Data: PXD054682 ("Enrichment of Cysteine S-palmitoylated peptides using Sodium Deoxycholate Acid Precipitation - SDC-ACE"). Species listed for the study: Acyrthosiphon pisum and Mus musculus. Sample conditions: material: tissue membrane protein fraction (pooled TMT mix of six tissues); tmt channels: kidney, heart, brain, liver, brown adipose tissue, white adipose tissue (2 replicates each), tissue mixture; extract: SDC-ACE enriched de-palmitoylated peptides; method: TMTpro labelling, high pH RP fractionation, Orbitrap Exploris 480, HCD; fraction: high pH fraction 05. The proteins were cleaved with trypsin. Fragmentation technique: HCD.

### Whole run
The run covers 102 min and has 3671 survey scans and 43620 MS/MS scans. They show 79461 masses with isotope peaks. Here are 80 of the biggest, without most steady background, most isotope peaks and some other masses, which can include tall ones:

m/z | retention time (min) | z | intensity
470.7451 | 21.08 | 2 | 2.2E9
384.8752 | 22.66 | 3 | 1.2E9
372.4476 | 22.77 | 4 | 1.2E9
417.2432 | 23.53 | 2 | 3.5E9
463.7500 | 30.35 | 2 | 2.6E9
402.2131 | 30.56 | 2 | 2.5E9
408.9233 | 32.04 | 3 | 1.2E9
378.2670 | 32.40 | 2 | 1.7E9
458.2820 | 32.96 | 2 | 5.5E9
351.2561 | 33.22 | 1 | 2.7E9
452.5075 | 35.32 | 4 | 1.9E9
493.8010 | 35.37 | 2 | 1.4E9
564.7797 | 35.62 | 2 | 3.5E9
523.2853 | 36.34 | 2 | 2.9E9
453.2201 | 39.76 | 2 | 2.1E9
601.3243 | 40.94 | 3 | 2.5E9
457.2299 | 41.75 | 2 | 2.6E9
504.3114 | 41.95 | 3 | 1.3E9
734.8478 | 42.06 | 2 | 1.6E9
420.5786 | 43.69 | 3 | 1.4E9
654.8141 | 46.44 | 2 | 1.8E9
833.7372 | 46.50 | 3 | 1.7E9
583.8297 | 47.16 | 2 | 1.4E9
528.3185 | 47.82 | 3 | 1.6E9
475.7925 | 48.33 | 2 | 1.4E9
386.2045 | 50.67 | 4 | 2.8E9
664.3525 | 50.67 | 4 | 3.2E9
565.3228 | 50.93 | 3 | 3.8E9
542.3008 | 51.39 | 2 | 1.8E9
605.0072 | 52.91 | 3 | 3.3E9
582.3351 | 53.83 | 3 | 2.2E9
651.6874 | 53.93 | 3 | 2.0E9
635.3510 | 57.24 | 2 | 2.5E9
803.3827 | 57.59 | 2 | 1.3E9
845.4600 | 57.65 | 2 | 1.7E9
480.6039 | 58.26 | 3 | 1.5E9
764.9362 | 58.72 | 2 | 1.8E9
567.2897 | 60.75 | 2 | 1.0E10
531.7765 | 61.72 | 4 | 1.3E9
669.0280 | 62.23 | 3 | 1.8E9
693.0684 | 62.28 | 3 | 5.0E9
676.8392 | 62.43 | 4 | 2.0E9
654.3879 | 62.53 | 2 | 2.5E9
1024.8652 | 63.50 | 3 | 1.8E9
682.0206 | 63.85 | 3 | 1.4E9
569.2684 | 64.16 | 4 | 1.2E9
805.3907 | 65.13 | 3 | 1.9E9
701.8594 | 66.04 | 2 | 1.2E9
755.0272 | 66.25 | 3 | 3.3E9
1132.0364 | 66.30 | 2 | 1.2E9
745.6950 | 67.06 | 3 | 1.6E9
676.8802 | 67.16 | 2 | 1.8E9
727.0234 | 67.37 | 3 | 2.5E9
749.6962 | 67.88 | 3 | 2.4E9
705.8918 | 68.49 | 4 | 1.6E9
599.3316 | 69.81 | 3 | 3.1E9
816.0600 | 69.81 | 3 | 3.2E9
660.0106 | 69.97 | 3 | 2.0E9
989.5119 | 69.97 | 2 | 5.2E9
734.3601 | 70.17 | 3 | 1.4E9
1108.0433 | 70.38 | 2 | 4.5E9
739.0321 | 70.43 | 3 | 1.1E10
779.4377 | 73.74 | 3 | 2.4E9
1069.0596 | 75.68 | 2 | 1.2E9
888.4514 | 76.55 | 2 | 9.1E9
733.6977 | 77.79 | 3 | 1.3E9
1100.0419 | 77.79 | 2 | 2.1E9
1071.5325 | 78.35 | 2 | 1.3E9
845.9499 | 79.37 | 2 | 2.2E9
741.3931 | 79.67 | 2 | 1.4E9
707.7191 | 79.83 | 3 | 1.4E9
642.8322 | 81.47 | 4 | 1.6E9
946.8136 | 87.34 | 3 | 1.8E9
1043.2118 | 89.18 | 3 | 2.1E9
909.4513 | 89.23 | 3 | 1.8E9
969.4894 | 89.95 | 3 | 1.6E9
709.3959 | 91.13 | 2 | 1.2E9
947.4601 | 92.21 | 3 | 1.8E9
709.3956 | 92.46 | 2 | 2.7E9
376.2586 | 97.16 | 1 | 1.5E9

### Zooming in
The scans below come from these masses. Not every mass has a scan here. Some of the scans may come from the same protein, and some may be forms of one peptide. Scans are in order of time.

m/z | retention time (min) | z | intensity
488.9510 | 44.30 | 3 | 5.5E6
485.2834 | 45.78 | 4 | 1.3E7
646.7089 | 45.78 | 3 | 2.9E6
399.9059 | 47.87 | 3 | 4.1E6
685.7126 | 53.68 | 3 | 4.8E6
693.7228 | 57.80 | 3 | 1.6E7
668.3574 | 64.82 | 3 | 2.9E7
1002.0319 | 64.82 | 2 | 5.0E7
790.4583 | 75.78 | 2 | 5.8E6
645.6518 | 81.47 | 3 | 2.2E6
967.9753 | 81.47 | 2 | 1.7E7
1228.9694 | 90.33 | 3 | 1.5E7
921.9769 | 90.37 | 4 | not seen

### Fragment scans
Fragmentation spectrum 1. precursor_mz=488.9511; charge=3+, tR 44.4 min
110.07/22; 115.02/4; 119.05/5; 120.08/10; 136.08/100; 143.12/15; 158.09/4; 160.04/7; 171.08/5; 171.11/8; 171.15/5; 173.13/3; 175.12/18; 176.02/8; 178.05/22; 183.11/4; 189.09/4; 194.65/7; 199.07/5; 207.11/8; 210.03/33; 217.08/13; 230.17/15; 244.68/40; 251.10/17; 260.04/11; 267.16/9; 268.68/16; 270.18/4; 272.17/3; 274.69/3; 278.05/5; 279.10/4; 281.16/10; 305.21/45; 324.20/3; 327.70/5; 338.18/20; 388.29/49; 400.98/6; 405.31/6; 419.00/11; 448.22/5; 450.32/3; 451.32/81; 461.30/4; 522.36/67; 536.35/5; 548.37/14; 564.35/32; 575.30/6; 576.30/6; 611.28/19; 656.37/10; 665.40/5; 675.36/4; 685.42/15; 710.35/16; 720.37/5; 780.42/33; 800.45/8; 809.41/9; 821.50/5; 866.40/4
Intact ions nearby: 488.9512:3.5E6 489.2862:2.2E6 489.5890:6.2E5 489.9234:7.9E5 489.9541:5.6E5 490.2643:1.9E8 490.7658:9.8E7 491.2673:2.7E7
Candidate peptides:
1. K[TMTpro]MTDYAK[TMTpro] (prob. 0.75)
2. other (prob. 0.25)
From: 26S proteasome non-ATPase regulatory subunit 8 (Psmd8, Q3TVY0), if the peptide is right
Peak assignments: 451.32 is y1 | 522.36 is y2 | 685.42 is y3 | 800.45 is y4 | 564.35 is b2 | 665.40 is b3 | 780.42 is b4 | 324.20 is b3-H2O(2+) | 405.31 is a1 | 536.35 is a2 | 136.08 is Imm-Y | 305.21 is cleaved tag

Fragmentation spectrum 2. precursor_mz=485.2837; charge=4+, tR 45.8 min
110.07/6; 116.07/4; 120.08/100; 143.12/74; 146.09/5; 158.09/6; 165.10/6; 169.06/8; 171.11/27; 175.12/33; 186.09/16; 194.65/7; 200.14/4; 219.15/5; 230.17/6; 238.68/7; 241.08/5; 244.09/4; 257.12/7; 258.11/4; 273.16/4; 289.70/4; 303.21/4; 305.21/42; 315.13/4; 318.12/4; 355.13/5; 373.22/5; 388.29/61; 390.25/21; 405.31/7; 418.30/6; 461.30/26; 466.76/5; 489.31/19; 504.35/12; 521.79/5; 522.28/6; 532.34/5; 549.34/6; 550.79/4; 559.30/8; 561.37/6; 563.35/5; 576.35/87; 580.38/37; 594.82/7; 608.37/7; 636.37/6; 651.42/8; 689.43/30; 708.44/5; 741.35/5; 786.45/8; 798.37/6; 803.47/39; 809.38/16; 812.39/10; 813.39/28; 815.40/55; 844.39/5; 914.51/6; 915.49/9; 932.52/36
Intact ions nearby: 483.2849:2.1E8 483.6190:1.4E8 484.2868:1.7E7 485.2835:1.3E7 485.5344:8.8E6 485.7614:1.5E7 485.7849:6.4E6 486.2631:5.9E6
Candidate peptides:
1. [TMTpro]-RDLNEELEALK[TMTpro] (prob. 0.85)
2. other (prob. 0.15)
From: Myosin heavy chain, non-muscle (A0A8R2JQJ8, Acyrthosiphon pisum)
Peak assignments: 576.35 is b2 | 689.43 is b3 | 803.47 is b4 | 932.52 is b5 | 466.76 is b5(2+) | 786.45 is b4-NH3 | 914.51 is b5-H2O | 915.49 is b5-NH3 | 522.28 is b6-H2O(2+) | 305.21 is cleaved tag

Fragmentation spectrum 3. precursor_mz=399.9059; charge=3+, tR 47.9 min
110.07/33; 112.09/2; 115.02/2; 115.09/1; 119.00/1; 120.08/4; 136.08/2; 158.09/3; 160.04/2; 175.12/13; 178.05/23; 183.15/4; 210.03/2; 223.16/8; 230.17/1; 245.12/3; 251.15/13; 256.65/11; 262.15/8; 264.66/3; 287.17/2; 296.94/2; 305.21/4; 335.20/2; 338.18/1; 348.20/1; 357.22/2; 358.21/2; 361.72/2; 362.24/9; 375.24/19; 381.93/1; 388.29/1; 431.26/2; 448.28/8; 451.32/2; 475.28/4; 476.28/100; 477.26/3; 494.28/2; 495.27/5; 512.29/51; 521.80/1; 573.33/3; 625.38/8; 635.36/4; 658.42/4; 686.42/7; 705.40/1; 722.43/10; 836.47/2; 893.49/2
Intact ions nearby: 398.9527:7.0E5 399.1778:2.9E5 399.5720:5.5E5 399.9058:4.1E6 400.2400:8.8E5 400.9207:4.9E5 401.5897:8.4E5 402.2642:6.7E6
Candidate peptides:
1. [TMTpro]-GNPLHLSR (prob. 0.99)
From: E3 ubiquitin-protein ligase UBR1 (Ubr1, O70481)
Peak assignments: 175.12 is y1 | 262.15 is y2 | 375.24 is y3 | 512.29 is y4 | 256.65 is y4(2+) | 625.38 is y5 | 722.43 is y6 | 361.72 is y6(2+) | 836.47 is y7 | 362.24 is b1 | 476.28 is b2 | 573.33 is b3 | 686.42 is b4 | 158.09 is y1-NH3 | 245.12 is y2-NH3 | 357.22 is y3-H2O | 358.21 is y3-NH3 | 494.28 is y4-H2O | 495.27 is y4-NH3 | 705.40 is y6-NH3 | 448.28 is a2 | 658.42 is a4 | 223.16 is int(LH-CO) | 251.15 is int(LH) | 338.18 is int(HLS) | 348.20 is int(PLH) | 110.07 is Imm-H | 112.09 is Imm-R-NH3 | 305.21 is cleaved tag

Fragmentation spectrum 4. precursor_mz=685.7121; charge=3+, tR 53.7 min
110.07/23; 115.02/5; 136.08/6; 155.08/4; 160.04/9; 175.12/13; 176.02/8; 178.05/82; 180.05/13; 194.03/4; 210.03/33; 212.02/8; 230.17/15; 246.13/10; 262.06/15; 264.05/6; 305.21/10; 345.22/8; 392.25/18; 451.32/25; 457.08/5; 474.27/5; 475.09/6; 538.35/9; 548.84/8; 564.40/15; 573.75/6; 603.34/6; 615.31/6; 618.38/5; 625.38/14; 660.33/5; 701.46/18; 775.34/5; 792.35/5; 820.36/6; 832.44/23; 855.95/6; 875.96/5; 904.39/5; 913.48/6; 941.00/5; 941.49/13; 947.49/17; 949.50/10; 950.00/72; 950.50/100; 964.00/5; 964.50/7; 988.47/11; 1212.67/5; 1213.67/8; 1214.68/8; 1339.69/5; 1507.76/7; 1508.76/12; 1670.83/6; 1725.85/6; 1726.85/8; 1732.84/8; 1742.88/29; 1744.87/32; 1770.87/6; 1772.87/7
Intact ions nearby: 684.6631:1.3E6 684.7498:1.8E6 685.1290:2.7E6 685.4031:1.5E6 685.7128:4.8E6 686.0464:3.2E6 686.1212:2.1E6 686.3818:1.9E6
Candidate peptides:
1. [TMTpro]-SPNLSK[TMTpro]C[Carbamidomethyl]GEELGR (prob. 0.90)
From: 26S proteasome non-ATPase regulatory subunit 8 (Psmd8, Q3TVY0)
Peak assignments: 175.12 is y1 | 345.22 is y3 | 474.27 is y4 | 660.33 is y6 | 820.36 is y7 | 1339.69 is y9 | 832.44 is y12(2+) | 392.25 is b1 | 603.34 is b3 | 618.38 is b6(2+) | 855.95 is b10(2+) | 941.00 is b12(2+) | 305.21 is cleaved tag

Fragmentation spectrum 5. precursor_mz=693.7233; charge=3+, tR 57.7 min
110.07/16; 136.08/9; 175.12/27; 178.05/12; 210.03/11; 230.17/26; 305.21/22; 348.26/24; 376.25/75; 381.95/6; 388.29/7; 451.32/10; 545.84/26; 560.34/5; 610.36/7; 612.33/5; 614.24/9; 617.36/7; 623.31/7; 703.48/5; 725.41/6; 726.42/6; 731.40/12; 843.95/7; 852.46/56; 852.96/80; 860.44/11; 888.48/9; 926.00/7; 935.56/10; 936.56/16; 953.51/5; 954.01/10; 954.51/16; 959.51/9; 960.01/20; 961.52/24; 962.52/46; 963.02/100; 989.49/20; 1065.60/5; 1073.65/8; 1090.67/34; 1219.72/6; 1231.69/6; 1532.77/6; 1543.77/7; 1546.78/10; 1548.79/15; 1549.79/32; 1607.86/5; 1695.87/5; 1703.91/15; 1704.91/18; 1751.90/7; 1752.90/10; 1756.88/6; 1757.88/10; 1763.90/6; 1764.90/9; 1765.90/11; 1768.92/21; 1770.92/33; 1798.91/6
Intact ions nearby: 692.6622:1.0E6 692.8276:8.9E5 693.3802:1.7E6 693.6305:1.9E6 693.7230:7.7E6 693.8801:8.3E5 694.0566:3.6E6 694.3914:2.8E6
Candidate peptides:
1. [TMTpro]-APSGNEEPC[Carbamidomethyl]LLK[TMTpro]R (prob. 0.99)
From: Filamin-C (Flnc, Q8VHX6)
Peak assignments: 175.12 is y1 | 1090.67 is y6 | 545.84 is y6(2+) | 1219.72 is y7 | 610.36 is y7(2+) | 1703.91 is y12 | 852.46 is y12(2+) | 376.25 is b1 | 560.34 is b3 | 617.36 is b4 | 731.40 is b5 | 860.44 is b6 | 989.49 is b7 | 703.48 is y3-NH3 | 1073.65 is y6-NH3 | 843.95 is y12-NH3(2+) | 348.26 is a1 | 614.24 is int(PSGNEE) | 305.21 is cleaved tag | 852.96 is y12(2+) isotope | 1704.91 is y12 isotope

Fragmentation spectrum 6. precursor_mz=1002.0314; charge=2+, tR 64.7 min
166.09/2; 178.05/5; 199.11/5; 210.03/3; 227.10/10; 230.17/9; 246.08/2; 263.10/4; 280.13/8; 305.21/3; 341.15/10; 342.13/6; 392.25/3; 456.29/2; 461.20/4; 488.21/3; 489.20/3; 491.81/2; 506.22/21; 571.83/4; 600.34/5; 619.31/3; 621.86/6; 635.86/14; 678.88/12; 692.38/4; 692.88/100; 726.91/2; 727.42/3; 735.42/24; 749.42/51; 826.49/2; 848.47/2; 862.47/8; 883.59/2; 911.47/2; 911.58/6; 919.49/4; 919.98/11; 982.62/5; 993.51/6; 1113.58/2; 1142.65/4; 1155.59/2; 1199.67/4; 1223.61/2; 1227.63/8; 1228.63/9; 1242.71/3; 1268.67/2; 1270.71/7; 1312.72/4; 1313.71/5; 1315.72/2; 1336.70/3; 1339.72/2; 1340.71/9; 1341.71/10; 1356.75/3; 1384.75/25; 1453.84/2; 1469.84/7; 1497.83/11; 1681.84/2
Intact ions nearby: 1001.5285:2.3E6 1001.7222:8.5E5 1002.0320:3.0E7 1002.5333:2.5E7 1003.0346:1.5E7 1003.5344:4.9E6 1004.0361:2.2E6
Candidate peptides:
1. [TMTpro]-SSK[TMTpro]AC[Carbamidomethyl]GANLPENF (prob. 0.99)
From: Bifunctional epoxide hydrolase 2 (Ephx2, P34914)
Peak assignments: 166.09 is y1 | 280.13 is y2 | 506.22 is y4 | 619.31 is y5 | 392.25 is b1 | 911.58 is b3 | 982.62 is b4 | 1142.65 is b5 | 1199.67 is b6 | 600.34 is b6(2+) | 1270.71 is b7 | 635.86 is b7(2+) | 1384.75 is b8 | 692.88 is b8(2+) | 1497.83 is b9 | 749.42 is b9(2+) | 862.47 is b11(2+) | 919.49 is b12(2+) | 263.10 is y2-NH3 | 488.21 is y4-H2O | 489.20 is y4-NH3 | 883.59 is a3 | 1242.71 is a7 | 1356.75 is a8 | 1469.84 is a9 | 993.51 is parent-NH3(2+) | 199.11 is int(PE-CO) | 227.10 is int(PE) | 341.15 is int(PEN) | 305.21 is cleaved tag

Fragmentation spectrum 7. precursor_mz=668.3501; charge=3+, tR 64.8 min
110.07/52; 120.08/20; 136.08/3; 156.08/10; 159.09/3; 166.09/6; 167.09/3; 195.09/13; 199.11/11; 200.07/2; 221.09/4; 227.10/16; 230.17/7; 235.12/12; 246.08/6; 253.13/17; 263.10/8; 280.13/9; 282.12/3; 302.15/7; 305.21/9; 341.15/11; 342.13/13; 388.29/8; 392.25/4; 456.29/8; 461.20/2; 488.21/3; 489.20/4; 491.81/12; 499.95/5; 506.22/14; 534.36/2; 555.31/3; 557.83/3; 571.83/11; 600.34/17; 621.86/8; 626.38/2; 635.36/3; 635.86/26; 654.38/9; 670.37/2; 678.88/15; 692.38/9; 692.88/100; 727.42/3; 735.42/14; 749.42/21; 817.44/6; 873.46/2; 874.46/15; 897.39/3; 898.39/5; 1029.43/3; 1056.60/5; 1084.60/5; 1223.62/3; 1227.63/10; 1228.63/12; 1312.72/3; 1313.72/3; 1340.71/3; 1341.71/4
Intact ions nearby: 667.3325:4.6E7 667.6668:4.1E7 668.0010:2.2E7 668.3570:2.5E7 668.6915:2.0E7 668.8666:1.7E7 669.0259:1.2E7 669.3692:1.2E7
Same neutral mass as scan 6, at another charge and at about the same time. Shared peaks include that scan's b1, b6(2+), b7(2+), b8(2+), b9(2+), y1, y2 and y4.
Candidate peptides:
1. [TMTpro]-SSK[TMTpro]AC[Carbamidomethyl]GANLPENF (prob. 0.90)
From: Bifunctional epoxide hydrolase 2 (Ephx2, P34914)
Peak assignments: 166.09 is y1 | 280.13 is y2 | 506.22 is y4 | 392.25 is b1 | 456.29 is b3(2+) | 491.81 is b4(2+) | 571.83 is b5(2+) | 600.34 is b6(2+) | 635.86 is b7(2+) | 692.88 is b8(2+) | 749.42 is b9(2+) | 263.10 is y2-NH3 | 488.21 is y4-H2O | 489.20 is y4-NH3 | 199.11 is int(PE-CO) | 227.10 is int(PE) | 341.15 is int(PEN) | 120.08 is Imm-F | 305.21 is cleaved tag

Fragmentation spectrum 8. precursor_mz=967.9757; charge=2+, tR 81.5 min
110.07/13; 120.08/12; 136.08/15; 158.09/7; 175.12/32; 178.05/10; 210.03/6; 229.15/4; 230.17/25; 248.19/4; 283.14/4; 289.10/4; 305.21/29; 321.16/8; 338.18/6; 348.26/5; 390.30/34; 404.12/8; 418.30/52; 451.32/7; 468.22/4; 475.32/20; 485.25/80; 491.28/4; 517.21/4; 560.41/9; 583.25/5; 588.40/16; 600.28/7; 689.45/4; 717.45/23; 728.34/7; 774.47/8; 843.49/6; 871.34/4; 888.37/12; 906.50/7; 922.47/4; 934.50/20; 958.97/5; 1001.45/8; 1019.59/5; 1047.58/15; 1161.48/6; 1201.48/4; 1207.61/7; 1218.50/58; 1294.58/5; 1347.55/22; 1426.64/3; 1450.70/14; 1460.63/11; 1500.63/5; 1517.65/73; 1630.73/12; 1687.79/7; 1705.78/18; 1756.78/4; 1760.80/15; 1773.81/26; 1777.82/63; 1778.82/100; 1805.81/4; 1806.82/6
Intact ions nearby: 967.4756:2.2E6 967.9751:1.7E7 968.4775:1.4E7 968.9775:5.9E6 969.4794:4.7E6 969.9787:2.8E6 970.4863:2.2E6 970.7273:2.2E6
Candidate peptides:
1. [TMTpro]-IGLEGC[Carbamidomethyl]LC[Carbamidomethyl]QDFYR (prob. 0.99)
From: Cleavage and polyadenylation specificity factor subunit 2 (Cpsf2, O35218)
Peak assignments: 175.12 is y1 | 338.18 is y2 | 485.25 is y3 | 600.28 is y4 | 728.34 is y5 | 888.37 is y6 | 1001.45 is y7 | 1161.48 is y8 | 1218.50 is y9 | 1347.55 is y10 | 1460.63 is y11 | 1517.65 is y12 | 418.30 is b1 | 475.32 is b2 | 588.40 is b3 | 717.45 is b4 | 774.47 is b5 | 934.50 is b6 | 1047.58 is b7 | 1207.61 is b8 | 1450.70 is b10 | 158.09 is y1-NH3 | 321.16 is y2-NH3 | 468.22 is y3-NH3 | 583.25 is y4-NH3 | 871.34 is y6-NH3 | 1201.48 is y9-NH3 | 1500.63 is y12-NH3 | 390.30 is a1 | 560.41 is a3 | 689.45 is a4 | 906.50 is a6 | 1019.59 is a7 | 958.97 is parent-H2O(2+) | 289.10 is int(C[Carbamidomethyl]Q) | 404.12 is int(C[Carbamidomethyl]QD) | 517.21 is int(LC[Carbamidomethyl]QD) | 120.08 is Imm-F | 136.08 is Imm-Y | 305.21 is cleaved tag

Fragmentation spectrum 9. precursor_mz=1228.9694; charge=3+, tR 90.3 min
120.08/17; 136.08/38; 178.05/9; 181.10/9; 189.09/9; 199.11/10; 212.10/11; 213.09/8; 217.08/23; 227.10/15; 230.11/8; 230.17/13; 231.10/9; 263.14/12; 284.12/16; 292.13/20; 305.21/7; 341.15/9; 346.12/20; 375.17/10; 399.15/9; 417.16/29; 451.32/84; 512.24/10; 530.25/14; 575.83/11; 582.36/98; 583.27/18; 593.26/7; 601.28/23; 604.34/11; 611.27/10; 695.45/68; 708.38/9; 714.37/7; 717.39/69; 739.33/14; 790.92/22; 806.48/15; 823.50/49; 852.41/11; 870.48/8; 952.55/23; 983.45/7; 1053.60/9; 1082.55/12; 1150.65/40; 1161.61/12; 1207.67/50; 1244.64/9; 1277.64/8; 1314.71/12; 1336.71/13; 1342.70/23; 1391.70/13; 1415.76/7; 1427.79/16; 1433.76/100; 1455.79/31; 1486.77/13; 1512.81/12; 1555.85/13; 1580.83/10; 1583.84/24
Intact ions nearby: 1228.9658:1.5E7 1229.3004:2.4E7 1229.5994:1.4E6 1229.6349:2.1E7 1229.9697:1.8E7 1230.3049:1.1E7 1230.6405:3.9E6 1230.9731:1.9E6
Candidate peptides:
1. SEEALALPRDFLLGAYQTEFPEGPTEQLMK[TMTpro] (prob. 0.99)
From: Bifunctional epoxide hydrolase 2 (Ephx2, P34914)
Peak assignments: 451.32 is y1 | 582.36 is y2 | 695.45 is y3 | 823.50 is y4 | 952.55 is y5 | 1053.60 is y6 | 1150.65 is y7 | 575.83 is y7(2+) | 1207.67 is y8 | 604.34 is y8(2+) | 1336.71 is y9 | 1433.76 is y10 | 717.39 is y10(2+) | 1580.83 is y11 | 790.92 is y11(2+) | 217.08 is b2 | 346.12 is b3 | 417.16 is b4 | 530.25 is b5 | 601.28 is b6 | 714.37 is b7 | 1082.55 is b10 | 1342.70 is b12 | 1455.79 is b13 | 1512.81 is b14 | 1583.84 is b15 | 806.48 is y4-NH3 | 1415.76 is y10-H2O | 708.38 is y10-H2O(2+) | 399.15 is b4-H2O | 512.24 is b5-H2O | 583.27 is b6-H2O | 189.09 is a2 | 1314.71 is a12 | 1427.79 is a13 | 1555.85 is a15 | 181.10 is int(PT-H2O) | 199.11 is int(PT) | 212.10 is int(QT-H2O) | 213.09 is int(TE-H2O) | 227.10 is int(PE) | 230.11 is int(QT) | 231.10 is int(TE) | 284.12 is int(PEG) | 292.13 is int(YQ) | 611.27 is int(PEGPTE) | 120.08 is Imm-F | 136.08 is Imm-Y | 305.21 is cleaved tag

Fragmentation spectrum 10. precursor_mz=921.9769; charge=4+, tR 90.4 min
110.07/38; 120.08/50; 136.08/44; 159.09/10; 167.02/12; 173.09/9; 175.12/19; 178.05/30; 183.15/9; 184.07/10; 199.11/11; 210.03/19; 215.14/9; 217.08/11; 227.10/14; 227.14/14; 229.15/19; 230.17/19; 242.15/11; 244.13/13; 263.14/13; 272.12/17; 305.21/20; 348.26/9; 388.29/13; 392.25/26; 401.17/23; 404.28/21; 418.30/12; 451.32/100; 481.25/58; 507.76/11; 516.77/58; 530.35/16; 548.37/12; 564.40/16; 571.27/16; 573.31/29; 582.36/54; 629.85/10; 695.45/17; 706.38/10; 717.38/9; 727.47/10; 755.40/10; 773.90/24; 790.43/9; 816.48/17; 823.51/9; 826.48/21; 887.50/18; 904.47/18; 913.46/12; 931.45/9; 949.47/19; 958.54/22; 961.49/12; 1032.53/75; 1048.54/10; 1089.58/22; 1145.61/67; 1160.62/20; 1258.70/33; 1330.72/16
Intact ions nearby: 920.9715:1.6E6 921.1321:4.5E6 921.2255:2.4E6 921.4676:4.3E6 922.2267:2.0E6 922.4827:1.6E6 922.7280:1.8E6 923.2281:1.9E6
The same neutral mass as scan 9, in a different charge state and at about the same time. Shared peaks include that scan's b2, y1, y2, y3, y4 and y10(2+).
Candidate peptides:
1. SEEALALPRDFLLGAYQTEFPEGPTEQLMK[TMTpro] (prob. 0.60)
2. other (prob. 0.40)
From: Bifunctional epoxide hydrolase 2 (Ephx2, P34914), if the peptide is right
Peak assignments: 451.32 is y1 | 582.36 is y2 | 695.45 is y3 | 823.51 is y4 | 717.38 is y10(2+) | 217.08 is b2 | 242.15 is int(LGA) | 120.08 is Imm-F | 136.08 is Imm-Y | 305.21 is cleaved tag

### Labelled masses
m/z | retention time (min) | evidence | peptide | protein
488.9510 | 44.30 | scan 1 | K[TMTpro]MTDYAK[TMTpro] (uncertain) | Psmd8, if the peptide is right
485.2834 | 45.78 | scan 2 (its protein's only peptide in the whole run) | [TMTpro]-RDLNEELEALK[TMTpro] | Myosin heavy chain, non-muscle (A0A8R2JQJ8) (rests on one peptide)
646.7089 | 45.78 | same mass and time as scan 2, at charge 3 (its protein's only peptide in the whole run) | [TMTpro]-RDLNEELEALK[TMTpro] | Myosin heavy chain, non-muscle (A0A8R2JQJ8) (rests on one peptide)
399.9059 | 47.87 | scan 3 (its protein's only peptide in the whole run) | [TMTpro]-GNPLHLSR | Ubr1 (rests on one peptide)
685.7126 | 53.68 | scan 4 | [TMTpro]-SPNLSK[TMTpro]C[Carbamidomethyl]GEELGR | Psmd8
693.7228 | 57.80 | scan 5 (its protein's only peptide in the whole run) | [TMTpro]-APSGNEEPC[Carbamidomethyl]LLK[TMTpro]R | Flnc (rests on one peptide)
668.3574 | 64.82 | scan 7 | [TMTpro]-SSK[TMTpro]AC[Carbamidomethyl]GANLPENF | Ephx2
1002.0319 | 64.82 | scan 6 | [TMTpro]-SSK[TMTpro]AC[Carbamidomethyl]GANLPENF | Ephx2
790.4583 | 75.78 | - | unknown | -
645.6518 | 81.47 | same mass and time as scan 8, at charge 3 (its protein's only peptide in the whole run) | [TMTpro]-IGLEGC[Carbamidomethyl]LC[Carbamidomethyl]QDFYR | Cpsf2 (rests on one peptide)
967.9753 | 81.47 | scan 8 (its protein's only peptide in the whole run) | [TMTpro]-IGLEGC[Carbamidomethyl]LC[Carbamidomethyl]QDFYR | Cpsf2 (rests on one peptide)
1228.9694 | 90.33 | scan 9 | SEEALALPRDFLLGAYQTEFPEGPTEQLMK[TMTpro] | Ephx2
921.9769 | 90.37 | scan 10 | SEEALALPRDFLLGAYQTEFPEGPTEQLMK[TMTpro] (uncertain) | Ephx2, if the peptide is right

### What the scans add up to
- Scans 6, 7 and 9: 2 peptides of Bifunctional epoxide hydrolase 2 (Ephx2, P34914). These scans cover residues 26-55 and 74-86 of its 554 residues. Scan 10 may belong here too.